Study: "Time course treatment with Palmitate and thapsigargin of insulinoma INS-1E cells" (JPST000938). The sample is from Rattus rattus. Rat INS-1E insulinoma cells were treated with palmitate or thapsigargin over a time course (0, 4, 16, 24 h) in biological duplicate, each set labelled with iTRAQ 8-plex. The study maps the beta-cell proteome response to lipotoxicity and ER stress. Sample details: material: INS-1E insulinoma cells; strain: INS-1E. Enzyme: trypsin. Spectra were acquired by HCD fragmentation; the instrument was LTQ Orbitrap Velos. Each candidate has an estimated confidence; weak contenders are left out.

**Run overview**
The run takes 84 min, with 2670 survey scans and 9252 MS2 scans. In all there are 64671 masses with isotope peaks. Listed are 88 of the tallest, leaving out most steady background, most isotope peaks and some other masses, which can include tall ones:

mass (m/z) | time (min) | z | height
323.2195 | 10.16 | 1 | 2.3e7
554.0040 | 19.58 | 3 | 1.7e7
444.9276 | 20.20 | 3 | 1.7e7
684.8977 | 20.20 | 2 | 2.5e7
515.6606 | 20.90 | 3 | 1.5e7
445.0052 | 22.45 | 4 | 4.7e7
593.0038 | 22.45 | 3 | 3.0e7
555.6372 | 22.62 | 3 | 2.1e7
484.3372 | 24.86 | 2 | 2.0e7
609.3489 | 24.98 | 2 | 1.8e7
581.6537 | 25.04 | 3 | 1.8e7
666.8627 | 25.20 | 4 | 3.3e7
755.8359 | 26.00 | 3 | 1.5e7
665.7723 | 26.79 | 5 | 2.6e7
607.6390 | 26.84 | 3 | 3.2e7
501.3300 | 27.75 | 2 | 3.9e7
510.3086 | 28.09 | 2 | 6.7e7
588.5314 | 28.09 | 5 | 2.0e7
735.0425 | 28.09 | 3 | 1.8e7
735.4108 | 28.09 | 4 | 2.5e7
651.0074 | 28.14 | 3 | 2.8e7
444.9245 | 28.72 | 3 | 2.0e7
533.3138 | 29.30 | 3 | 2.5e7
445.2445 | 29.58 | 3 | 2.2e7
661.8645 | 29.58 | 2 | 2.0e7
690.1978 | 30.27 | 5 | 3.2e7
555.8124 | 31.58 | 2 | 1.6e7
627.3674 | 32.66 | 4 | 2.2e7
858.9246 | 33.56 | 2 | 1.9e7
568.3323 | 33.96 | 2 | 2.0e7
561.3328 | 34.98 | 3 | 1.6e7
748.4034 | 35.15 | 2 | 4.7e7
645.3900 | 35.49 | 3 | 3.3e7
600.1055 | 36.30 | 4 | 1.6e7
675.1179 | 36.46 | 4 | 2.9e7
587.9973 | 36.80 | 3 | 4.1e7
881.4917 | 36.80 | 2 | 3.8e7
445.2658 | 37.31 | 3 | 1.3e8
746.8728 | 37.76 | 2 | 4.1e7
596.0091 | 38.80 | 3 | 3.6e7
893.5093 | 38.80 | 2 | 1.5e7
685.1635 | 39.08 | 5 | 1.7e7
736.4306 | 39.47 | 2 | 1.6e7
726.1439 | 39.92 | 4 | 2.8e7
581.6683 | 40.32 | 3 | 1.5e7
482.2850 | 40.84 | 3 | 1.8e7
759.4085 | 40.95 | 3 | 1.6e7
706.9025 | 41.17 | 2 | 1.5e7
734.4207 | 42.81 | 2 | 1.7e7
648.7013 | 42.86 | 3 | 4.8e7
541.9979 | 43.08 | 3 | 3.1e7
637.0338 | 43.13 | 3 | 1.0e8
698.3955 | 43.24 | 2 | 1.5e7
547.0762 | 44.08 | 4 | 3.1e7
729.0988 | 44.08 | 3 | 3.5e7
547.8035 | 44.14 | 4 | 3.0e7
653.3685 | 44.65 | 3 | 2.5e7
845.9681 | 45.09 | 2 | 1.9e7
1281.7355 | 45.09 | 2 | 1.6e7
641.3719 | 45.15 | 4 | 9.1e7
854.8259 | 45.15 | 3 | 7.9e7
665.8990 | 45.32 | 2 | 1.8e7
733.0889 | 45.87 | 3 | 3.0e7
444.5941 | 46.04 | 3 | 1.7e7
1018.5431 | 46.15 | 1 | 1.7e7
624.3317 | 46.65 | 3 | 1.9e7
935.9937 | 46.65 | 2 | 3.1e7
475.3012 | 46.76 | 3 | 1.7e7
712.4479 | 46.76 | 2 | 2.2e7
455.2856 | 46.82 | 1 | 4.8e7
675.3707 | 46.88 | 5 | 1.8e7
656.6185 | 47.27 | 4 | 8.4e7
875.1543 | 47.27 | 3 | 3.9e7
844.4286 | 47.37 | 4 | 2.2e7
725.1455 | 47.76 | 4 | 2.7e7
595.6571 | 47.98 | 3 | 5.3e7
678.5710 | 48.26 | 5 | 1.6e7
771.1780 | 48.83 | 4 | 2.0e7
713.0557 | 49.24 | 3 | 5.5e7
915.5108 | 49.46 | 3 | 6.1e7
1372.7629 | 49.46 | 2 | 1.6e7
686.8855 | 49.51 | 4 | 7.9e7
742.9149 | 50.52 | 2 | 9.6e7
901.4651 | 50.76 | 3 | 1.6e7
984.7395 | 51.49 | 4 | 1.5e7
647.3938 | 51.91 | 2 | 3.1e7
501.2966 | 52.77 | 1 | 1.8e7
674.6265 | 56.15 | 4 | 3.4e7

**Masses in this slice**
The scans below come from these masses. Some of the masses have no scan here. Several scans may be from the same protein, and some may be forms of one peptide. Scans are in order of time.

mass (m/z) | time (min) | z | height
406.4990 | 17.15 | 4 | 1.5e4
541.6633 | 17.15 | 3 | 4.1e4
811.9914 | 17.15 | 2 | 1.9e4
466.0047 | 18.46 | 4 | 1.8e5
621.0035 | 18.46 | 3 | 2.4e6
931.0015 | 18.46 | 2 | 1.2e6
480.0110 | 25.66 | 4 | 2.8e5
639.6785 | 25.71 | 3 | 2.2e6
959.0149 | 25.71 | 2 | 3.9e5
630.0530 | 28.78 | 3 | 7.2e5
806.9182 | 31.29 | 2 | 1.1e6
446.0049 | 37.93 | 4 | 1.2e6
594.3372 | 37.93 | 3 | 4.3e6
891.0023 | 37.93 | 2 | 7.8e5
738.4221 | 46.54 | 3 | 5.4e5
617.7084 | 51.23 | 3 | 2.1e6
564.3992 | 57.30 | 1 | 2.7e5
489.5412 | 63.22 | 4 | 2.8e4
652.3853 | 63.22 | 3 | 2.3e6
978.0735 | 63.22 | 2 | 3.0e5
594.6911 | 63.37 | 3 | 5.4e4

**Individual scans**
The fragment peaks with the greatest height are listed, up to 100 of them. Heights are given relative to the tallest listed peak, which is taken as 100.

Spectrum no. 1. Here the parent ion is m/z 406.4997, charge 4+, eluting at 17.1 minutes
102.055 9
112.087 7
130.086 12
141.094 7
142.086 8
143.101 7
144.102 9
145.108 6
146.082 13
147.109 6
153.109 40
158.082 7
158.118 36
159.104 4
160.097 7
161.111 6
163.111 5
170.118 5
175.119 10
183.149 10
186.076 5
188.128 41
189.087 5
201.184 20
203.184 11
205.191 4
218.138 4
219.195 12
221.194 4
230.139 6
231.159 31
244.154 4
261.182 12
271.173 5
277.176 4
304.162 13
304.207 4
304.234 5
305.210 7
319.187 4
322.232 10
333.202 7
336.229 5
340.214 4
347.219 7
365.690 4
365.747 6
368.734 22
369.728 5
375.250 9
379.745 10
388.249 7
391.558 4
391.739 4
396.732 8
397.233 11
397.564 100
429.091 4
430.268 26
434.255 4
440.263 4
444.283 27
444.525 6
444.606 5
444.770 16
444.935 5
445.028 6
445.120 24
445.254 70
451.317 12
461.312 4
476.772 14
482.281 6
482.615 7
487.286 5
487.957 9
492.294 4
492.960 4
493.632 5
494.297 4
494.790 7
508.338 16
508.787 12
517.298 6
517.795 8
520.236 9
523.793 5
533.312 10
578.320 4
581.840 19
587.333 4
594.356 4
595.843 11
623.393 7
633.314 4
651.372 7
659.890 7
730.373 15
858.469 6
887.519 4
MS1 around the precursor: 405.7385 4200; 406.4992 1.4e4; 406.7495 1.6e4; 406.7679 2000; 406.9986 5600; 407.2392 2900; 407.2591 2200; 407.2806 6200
Annotated peaks: 231.159: b1²⁺; 368.734: y3²⁺; 581.840: y7²⁺; 476.772: y5²⁺; 508.787: b6²⁺; 451.317: y1; 379.745: b4²⁺; 533.312: y6²⁺; 102.055: Imm-E; 112.087: Imm-R-NH3; 305.210: intact tag; 271.173: b2-NH3²⁺; 336.229: b3²⁺; 461.312: b1; 887.519: b5; 391.558: b7³⁺; 578.320: b7-NH3²⁺
Call: (+304.21)-RPLSEERK(+304.21)
Certainty: very strong, 99%
Protein: Secretogranin-1 (Chgb, O35314, Rattus norvegicus)

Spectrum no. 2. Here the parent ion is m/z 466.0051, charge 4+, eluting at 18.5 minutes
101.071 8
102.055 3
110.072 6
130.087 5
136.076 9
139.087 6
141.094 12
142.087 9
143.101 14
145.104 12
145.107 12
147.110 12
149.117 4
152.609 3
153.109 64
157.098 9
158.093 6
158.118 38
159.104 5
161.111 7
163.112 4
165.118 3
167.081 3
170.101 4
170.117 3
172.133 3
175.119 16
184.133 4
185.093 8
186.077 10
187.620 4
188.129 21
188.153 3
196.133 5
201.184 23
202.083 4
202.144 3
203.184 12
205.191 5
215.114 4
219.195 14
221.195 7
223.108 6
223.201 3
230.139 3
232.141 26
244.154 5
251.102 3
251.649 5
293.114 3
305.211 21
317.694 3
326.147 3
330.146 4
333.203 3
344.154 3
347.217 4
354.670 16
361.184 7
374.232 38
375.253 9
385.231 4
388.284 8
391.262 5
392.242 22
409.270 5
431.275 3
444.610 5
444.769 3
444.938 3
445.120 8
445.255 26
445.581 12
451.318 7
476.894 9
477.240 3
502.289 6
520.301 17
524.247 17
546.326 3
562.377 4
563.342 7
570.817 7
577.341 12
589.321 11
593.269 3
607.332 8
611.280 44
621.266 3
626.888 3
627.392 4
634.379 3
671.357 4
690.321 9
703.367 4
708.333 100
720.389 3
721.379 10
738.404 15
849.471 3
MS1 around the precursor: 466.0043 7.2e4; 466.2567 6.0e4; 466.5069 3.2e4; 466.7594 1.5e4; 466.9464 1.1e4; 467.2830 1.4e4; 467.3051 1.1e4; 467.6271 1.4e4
Annotated peaks: 708.333: y6; 611.280: y5; 232.141: y2; 392.242: b1; 305.211: intact tag; 524.247: y4; 520.301: b2; 354.670: y6²⁺; 175.119: y1; 577.341: b5²⁺; 589.321: b3-H2O; 721.379: b4; 690.321: y6-H2O; 136.076: Imm-Y; 101.071: Imm-Q; 607.332: b3; 361.184: y3; 570.817: y7²⁺; 158.093: y1-NH3; 502.289: b2-H2O; 215.114: y2-NH3; 330.146: internal QSN; 671.357: y9²⁺; 703.367: b4-H2O; 593.269: y5-H2O; 634.379: internal SNK(+304.21); 344.154: y3-NH3; 102.055: Imm-E
Call: (+304.21)-SQSNK(+304.21)PSYEGR
Certainty: very strong, 99%
Protein: Secretogranin-1 (Chgb, O35314, Rattus norvegicus)

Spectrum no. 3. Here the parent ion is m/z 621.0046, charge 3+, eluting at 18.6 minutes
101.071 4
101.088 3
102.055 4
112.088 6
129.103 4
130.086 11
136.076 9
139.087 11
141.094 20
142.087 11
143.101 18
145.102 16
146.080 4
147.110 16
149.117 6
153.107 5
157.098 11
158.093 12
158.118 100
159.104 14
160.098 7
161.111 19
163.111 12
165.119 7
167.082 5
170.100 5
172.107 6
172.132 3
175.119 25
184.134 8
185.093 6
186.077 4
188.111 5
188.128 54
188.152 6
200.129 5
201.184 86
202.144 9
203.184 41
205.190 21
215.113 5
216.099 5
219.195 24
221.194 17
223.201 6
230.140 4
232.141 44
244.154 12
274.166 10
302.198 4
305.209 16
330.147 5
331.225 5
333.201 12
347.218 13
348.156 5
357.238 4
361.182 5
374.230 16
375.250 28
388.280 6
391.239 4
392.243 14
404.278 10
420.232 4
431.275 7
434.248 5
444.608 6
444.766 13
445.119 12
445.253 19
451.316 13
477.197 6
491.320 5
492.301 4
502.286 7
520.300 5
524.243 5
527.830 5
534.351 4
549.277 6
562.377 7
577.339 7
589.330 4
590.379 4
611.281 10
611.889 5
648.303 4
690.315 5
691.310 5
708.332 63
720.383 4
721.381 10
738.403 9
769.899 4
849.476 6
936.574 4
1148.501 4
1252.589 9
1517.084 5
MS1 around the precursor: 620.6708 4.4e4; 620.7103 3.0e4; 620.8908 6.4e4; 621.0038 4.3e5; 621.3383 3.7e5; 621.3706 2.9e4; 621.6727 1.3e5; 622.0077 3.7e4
The same neutral mass as scan 2, at another charge and at about the same time. Shared peaks include scan 2's b4, b5²⁺, y1, y2, y3, y4, y5 and y6.
Annotated peaks: 708.332: y6; 232.141: y2; 175.119: y1; 305.209: intact tag; 392.243: b1; 158.093: y1-NH3; 611.281: y5; 721.381: b4; 136.076: Imm-Y; 502.286: b2-H2O; 577.339: b5²⁺; 477.197: internal PSYE; 112.088: Imm-R-NH3; 520.300: b2; 691.310: y6-NH3; 524.243: y4; 330.147: internal PSY-H2O; 348.156: internal PSY; 690.315: y6-H2O; 361.182: y3; 215.113: y2-NH3; 102.055: Imm-E; 492.301: a2; 101.071: Imm-Q; 589.330: b3-H2O
Call: (+304.21)-SQSNK(+304.21)PSYEGR
Certainty: very strong, 99%
Protein: Secretogranin-1 (Chgb, O35314, Rattus norvegicus)

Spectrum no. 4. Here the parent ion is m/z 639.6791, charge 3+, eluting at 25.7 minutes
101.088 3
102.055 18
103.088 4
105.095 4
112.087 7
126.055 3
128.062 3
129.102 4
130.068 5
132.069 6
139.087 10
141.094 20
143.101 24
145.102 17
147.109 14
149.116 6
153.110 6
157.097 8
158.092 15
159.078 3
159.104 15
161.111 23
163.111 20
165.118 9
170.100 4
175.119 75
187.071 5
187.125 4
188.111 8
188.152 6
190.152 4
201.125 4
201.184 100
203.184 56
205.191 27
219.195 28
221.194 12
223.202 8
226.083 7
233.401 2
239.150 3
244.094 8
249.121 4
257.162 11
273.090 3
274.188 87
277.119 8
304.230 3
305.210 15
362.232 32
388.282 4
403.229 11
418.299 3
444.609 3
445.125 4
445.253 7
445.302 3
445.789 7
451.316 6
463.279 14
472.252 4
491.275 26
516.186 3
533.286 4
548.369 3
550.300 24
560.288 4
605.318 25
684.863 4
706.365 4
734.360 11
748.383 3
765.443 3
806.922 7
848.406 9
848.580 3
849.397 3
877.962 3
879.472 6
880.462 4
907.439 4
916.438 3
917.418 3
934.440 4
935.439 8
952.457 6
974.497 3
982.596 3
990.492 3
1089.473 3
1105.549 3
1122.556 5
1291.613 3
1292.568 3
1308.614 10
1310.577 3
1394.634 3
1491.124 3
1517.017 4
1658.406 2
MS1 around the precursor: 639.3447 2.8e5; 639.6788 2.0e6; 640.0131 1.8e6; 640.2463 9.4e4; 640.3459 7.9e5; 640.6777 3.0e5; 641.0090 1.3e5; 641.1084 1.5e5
Annotated peaks: 274.188: y2; 175.119: y1; 362.232: b1; 491.275: b2; 605.318: b3; 550.300: y4; 102.055: Imm-E; 158.092: y1-NH3; 305.210: intact tag; 463.279: a2; 403.229: y3; 257.162: y2-NH3; 734.360: b4; 848.406: b5; 935.439: b6; 112.087: Imm-R-NH3; 706.365: a4; 907.439: a6; 917.418: b6-H2O; 982.596: y5; 849.397: b5 M+1
Call: (+304.21)-GENENSK(+304.21)FEVR
Certainty: very strong, 99%
Protein: Secretogranin-1 (Chgb, O35314, Rattus norvegicus)

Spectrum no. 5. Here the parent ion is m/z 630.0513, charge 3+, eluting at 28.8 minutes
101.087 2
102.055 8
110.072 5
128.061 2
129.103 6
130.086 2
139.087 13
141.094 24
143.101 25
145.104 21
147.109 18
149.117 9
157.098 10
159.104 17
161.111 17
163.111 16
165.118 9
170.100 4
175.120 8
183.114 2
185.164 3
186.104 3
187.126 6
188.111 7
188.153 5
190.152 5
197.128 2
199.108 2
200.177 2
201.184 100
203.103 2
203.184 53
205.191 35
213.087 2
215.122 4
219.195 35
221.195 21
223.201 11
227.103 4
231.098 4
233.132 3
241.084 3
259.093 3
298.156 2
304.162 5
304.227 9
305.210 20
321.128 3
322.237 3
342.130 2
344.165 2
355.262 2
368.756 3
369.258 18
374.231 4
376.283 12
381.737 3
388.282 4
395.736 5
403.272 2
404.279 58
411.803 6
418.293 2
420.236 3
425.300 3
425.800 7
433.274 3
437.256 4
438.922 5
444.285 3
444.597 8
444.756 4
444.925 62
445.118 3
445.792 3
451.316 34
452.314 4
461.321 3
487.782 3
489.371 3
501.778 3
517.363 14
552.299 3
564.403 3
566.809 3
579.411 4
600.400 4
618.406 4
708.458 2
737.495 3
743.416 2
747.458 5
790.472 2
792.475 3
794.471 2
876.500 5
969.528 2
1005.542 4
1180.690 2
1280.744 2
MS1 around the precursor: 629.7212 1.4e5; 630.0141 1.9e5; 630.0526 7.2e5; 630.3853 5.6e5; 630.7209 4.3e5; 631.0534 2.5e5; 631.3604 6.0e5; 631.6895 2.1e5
Annotated peaks: 404.279: b1; 451.316: y1; 305.210: intact tag; 517.363: b2; 376.283: a1; 102.055: Imm-E; 876.500: b5; 747.458: b4; 600.400: b3-H2O; 1005.542: b6; 452.314: y1 M+1; 618.406: b3; 489.371: a2
Call: (+304.21)-VLTEEEK(+304.21)K(+304.21)
Certainty: very strong, 99%
Protein: Secretogranin-1 (Chgb, O35314, Rattus norvegicus)

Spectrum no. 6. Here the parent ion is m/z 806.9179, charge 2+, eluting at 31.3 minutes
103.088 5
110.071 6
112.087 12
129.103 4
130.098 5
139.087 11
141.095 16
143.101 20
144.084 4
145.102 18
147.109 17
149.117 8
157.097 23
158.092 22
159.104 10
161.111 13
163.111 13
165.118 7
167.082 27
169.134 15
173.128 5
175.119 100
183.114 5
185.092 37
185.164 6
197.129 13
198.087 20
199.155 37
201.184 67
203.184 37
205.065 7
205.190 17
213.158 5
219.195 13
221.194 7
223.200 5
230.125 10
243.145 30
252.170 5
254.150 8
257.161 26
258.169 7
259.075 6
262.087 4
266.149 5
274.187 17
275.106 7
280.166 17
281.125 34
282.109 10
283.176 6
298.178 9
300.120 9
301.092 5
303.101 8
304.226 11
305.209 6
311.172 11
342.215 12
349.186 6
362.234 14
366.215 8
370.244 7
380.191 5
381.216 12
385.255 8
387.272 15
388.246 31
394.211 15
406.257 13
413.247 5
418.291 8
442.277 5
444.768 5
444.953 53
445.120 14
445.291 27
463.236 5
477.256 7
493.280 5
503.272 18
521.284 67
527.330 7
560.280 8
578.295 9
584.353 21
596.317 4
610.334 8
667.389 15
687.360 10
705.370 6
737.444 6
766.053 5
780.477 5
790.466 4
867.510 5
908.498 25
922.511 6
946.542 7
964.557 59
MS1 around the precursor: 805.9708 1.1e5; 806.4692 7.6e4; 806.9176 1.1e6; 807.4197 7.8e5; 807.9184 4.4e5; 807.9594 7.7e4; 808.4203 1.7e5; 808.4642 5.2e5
Annotated peaks: 175.119: y1; 521.284: b2; 257.161: y2-NH3; 158.092: y1-NH3; 584.353: y6-CH4SO; 503.272: b2-H2O; 280.166: internal PSI-H2O; 274.187: y2; 387.272: y3; 406.257: b1; 112.087: Imm-R-NH3; 282.109: internal DPS-H2O; 687.360: b4-H2O; 300.120: internal DPS; 298.178: internal PSI; 370.244: y3-NH3; 527.330: y5-CH4SO; 258.169: y2-NH3 M+1; 705.370: b4; 305.209: intact tag; 262.087: internal M(+15.99)GG
Call: (+304.21)-TDPSIM(+15.99)GGM(+15.99)IVR
Certainty: very strong, 99%
Protein: ATP synthase peripheral stalk subunit OSCP, mitochondrial (Atp5po, Q06647, Rattus norvegicus)

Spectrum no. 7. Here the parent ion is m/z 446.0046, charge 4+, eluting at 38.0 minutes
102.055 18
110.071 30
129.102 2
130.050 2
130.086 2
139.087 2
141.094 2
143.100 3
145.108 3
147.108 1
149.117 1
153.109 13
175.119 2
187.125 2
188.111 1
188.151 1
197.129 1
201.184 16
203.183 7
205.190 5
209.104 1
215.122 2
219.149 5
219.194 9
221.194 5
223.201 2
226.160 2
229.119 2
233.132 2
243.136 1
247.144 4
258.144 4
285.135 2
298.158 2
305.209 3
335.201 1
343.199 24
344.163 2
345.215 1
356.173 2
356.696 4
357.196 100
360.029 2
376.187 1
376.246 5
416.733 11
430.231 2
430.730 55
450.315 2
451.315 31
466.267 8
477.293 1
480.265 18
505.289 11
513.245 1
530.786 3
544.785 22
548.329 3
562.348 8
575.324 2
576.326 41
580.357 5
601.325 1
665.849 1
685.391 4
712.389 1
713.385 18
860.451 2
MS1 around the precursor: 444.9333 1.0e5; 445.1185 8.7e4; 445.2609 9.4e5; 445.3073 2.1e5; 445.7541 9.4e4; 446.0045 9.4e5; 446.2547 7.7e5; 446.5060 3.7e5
Annotated peaks: 357.196: b4²⁺; 430.730: b5²⁺; 576.326: b3; 451.315: y1; 110.071: Imm-H; 544.785: b7²⁺; 102.055: Imm-E; 713.385: b4; 480.265: b6²⁺; 505.289: b2; 562.348: y2-H2O; 580.357: y2; 376.246: b1; 219.149: internal FV-CO; 247.144: internal FV; 685.391: a4; 305.209: intact tag; 548.329: a3; 860.451: b5; 356.173: internal AHF; 226.160: y1²⁺; 229.119: internal VE; 285.135: internal HF; 209.104: internal AH; 665.849: b9²⁺; 513.245: internal HFVE; 477.293: a2; 376.187: internal FVE; 601.325: b8²⁺; 243.136: internal EL
Call: (+304.21)-AEAHFVELEK(+304.21)
Certainty: very strong, 99%
Protein: Secretogranin-1 (Chgb, O35314, Rattus norvegicus)

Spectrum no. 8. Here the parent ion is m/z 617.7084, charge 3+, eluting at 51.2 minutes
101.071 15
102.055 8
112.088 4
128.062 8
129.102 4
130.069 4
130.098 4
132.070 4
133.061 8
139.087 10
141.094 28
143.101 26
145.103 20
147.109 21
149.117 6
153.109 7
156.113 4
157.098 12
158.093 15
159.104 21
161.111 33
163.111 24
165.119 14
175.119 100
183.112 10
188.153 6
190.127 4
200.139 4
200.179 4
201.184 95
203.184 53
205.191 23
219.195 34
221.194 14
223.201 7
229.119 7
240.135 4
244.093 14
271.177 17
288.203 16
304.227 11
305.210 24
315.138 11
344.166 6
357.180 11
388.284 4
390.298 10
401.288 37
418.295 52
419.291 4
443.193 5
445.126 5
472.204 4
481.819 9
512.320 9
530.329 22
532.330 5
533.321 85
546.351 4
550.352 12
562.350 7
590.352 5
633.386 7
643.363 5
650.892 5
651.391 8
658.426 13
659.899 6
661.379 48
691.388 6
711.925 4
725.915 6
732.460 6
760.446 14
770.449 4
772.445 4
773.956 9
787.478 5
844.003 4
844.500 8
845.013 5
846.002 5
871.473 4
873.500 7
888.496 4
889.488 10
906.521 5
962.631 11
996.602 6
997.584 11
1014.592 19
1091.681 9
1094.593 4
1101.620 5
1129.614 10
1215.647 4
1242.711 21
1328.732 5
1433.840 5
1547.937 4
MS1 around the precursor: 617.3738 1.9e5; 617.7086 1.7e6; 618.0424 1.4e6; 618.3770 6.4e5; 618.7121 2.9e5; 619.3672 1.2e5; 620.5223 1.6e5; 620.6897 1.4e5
Annotated peaks: 175.119: y1; 533.321: b2; 418.295: b1; 661.379: b3; 401.288: y3; 305.210: intact tag; 530.329: y4; 271.177: y2-NH3; 288.203: y2; 101.071: Imm-Q; 158.093: y1-NH3; 760.446: b4; 357.180: internal QVE; 962.631: y5; 390.298: a1; 889.488: b5; 1091.681: y6; 773.956: b8-NH3²⁺; 512.320: y4-H2O; 481.819: y5²⁺; 102.055: Imm-E; 651.391: y8-NH3²⁺; 633.386: a3; 725.915: b7²⁺; 691.388: internal EK(+304.21)E; 659.899: y8²⁺; 732.460: a4; 650.892: y8-H2O²⁺; 643.363: b3-H2O; 1433.840: y9; 112.088: Imm-R-NH3; 871.473: b5-H2O; 472.204: internal DQVE; 419.291: b1 M+1; 546.351: y6²⁺
Call: (+304.21)-LDQVEK(+304.21)ELLR
Certainty: very strong, 99%
Protein: ATP synthase peripheral stalk subunit OSCP, mitochondrial (Atp5po, Q06647, Rattus norvegicus)

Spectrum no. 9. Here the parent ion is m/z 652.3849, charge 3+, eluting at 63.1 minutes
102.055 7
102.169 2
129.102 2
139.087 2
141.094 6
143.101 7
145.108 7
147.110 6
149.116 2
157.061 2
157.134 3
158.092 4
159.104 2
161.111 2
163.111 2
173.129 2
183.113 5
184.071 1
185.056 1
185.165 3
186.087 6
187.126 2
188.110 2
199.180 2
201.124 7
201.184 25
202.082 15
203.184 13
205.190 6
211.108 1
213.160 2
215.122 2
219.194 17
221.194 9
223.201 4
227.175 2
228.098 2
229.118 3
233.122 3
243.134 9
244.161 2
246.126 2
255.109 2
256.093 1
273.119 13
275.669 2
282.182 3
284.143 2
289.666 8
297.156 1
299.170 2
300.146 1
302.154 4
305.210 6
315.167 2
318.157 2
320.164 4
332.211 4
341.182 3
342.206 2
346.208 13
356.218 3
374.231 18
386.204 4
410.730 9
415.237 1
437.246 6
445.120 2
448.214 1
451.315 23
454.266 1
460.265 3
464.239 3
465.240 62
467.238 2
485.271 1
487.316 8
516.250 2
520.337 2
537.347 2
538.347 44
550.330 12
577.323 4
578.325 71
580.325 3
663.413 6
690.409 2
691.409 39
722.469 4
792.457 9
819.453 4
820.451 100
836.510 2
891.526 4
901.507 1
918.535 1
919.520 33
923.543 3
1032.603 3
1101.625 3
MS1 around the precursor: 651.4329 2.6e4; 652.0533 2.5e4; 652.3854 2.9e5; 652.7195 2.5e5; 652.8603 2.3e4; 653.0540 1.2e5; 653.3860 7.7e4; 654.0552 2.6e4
Annotated peaks: 820.451: b4; 578.325: b2; 465.240: b1; 538.347: y2; 691.409: b3; 919.520: b5; 451.315: y1; 202.082: internal SN; 273.119: internal SNA; 550.330: a2; 243.134: internal IE; 792.457: a4; 102.055: Imm-E; 201.124: internal LS; 305.210: intact tag; 663.413: a3; 186.087: internal NA; 437.246: a1; 183.113: internal LS-H2O; 722.469: y4; 386.204: internal LSNA; 158.092: internal NA-CO; 891.526: a5; 1032.603: b6; 185.165: internal VL-CO; 1101.625: b7-H2O; 923.543: y6; 229.118: internal EV; 356.218: internal IIE; 213.160: internal VL; 255.109: internal SNA-H2O; 173.129: internal LS-CO; 199.180: internal II-CO; 520.337: y2-H2O; 836.510: y5; 227.175: internal II; 299.170: internal NAL; 342.206: internal IEV; 315.167: internal LSN; 297.156: internal LSN-H2O; 211.108: internal EV-H2O; 901.507: b5-H2O; 184.071: internal SN-H2O
Call: (+304.21)-C(+57.02)IIEVLSNALSK(+304.21)
Certainty: very strong, 99%
Protein: Secretogranin-1 (Chgb, O35314, Rattus norvegicus)

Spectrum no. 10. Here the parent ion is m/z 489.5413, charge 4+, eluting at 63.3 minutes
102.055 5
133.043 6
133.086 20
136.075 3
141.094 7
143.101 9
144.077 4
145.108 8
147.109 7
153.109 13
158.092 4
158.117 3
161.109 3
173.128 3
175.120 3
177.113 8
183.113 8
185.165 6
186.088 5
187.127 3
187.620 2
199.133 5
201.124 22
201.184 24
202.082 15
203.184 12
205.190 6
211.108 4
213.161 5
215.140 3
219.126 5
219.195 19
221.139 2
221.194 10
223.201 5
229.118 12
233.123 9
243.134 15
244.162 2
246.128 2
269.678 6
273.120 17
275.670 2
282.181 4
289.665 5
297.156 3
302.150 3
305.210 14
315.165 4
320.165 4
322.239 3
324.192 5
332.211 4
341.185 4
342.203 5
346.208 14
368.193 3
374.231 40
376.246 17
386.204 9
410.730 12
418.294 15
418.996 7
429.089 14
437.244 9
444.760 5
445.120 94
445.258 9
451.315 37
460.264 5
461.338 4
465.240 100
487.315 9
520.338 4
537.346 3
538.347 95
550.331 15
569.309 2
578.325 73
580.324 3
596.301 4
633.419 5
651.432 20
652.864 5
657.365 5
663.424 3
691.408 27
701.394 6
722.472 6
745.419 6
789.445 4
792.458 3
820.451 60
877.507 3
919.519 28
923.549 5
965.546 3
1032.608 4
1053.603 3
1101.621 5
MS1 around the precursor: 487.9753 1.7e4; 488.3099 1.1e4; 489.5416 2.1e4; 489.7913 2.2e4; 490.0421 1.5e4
The same neutral mass as scan 9, at another charge and at about the same time. The peaks in common include scan 9's b3, b4, b5, b6, y1, y2, y4 and y6.
Annotated peaks: 465.240: b1; 538.347: y2; 578.325: b2; 820.451: b4; 451.315: y1; 919.519: b5; 691.408: b3; 201.124: internal LS; 651.432: y3; 273.120: internal SNA; 550.331: a2; 202.082: internal SN; 243.134: internal IE; 305.210: intact tag; 229.118: internal EV; 386.204: internal LSNA; 437.244: a1; 183.113: internal LS-H2O; 185.165: internal VL-CO; 133.043: Imm-C(cam); 722.472: y4; 269.678: y2²⁺; 186.088: internal NA; 102.055: Imm-E; 633.419: y3-H2O; 923.549: y6; 342.203: internal IEV; 213.161: internal VL; 1101.621: b7-H2O; 324.192: internal IEV-H2O; 315.165: internal LSN; 1032.608: b6; 158.092: internal NA-CO; 520.338: y2-H2O; 211.108: internal EV-H2O; 173.128: internal LS-CO; 215.140: internal IE-CO; 792.458: a4; 297.156: internal LSN-H2O
Call: (+304.21)-C(+57.02)IIEVLSNALSK(+304.21)
Certainty: very strong, 99%
Protein: Secretogranin-1 (Chgb, O35314, Rattus norvegicus)

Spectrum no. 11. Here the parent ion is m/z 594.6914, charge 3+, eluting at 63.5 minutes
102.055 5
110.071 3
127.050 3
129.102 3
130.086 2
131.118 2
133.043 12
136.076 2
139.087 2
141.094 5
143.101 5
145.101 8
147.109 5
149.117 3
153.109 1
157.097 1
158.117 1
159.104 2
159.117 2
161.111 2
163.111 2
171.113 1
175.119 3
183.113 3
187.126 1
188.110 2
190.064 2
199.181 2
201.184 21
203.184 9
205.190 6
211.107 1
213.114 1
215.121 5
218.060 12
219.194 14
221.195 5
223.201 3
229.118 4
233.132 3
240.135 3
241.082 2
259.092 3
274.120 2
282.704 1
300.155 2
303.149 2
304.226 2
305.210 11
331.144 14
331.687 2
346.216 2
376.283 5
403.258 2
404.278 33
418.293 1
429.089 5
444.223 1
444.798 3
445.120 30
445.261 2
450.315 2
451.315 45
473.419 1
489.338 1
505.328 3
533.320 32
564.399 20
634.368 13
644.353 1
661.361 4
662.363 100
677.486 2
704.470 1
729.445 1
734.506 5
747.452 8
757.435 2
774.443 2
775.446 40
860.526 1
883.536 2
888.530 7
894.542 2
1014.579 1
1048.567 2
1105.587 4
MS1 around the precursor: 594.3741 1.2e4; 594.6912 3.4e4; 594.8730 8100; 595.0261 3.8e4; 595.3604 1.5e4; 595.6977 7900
Annotated peaks: 662.363: b3; 451.315: y1; 775.446: b4; 404.278: b1; 533.320: b2; 564.399: y2; 331.144: internal IC(+57.02)G; 634.368: a3; 133.043: Imm-C(cam); 218.060: internal C(+57.02)G; 305.210: intact tag; 747.452: a4; 888.530: b5; 734.506: y4; 376.283: a1; 102.055: Imm-E; 1105.587: b7; 505.328: a2; 259.092: internal EE; 677.486: y3; 757.435: b4-H2O; 190.064: internal C(+57.02)G-CO; 894.542: y5; 241.082: internal EE-H2O; 274.120: internal IC(+57.02); 1048.567: b6; 860.526: a5; 444.223: internal IIC(+57.02)G; 282.704: y2²⁺; 644.353: b3-H2O; 171.113: internal GL
Call: (+304.21)-VEEIIC(+57.02)GLIK(+304.21)
Certainty: very strong, 99%
Protein: 5'-nucleotidase (Nt5c3a, A6K120, Rattus norvegicus)

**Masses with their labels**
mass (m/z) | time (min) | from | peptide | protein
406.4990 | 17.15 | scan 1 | (+304.21)-RPLSEERK(+304.21) | Chgb
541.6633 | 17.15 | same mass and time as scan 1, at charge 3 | (+304.21)-RPLSEERK(+304.21) | Chgb
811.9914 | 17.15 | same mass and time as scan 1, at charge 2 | (+304.21)-RPLSEERK(+304.21) | Chgb
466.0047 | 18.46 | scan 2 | (+304.21)-SQSNK(+304.21)PSYEGR | Chgb
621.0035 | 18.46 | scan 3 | (+304.21)-SQSNK(+304.21)PSYEGR | Chgb
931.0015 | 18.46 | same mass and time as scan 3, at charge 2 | (+304.21)-SQSNK(+304.21)PSYEGR | Chgb
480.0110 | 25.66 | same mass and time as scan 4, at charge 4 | (+304.21)-GENENSK(+304.21)FEVR | Chgb
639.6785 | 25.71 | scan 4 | (+304.21)-GENENSK(+304.21)FEVR | Chgb
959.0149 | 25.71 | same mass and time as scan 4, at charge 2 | (+304.21)-GENENSK(+304.21)FEVR | Chgb
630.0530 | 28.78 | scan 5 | (+304.21)-VLTEEEK(+304.21)K(+304.21) | Chgb
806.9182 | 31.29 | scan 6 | (+304.21)-TDPSIM(+15.99)GGM(+15.99)IVR | Atp5po
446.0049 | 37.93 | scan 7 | (+304.21)-AEAHFVELEK(+304.21) | Chgb
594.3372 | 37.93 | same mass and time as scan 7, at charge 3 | (+304.21)-AEAHFVELEK(+304.21) | Chgb
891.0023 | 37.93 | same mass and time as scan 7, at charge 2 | (+304.21)-AEAHFVELEK(+304.21) | Chgb
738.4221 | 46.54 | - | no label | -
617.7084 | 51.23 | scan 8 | (+304.21)-LDQVEK(+304.21)ELLR | Atp5po
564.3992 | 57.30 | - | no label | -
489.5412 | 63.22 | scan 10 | (+304.21)-C(+57.02)IIEVLSNALSK(+304.21) | Chgb
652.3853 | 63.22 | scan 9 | (+304.21)-C(+57.02)IIEVLSNALSK(+304.21) | Chgb
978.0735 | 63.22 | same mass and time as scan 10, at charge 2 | (+304.21)-C(+57.02)IIEVLSNALSK(+304.21) | Chgb
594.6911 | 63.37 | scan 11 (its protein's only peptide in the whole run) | (+304.21)-VEEIIC(+57.02)GLIK(+304.21) | Nt5c3a (rests on one peptide)

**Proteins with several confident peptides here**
- Scans 1, 2, 3, 4, 5, 7, 9 and 10: 6 peptides of Secretogranin-1 (Chgb, O35314, Rattus norvegicus). These scans cover residues 36-47, 74-84, 216-225, 285-303 and 645-652 of its 675 residues.
- Scans 6 and 8: 2 peptides of ATP synthase peripheral stalk subunit OSCP, mitochondrial (Atp5po, Q06647, Rattus norvegicus). These scans cover residues 55-64 and 177-188 of its 213 residues.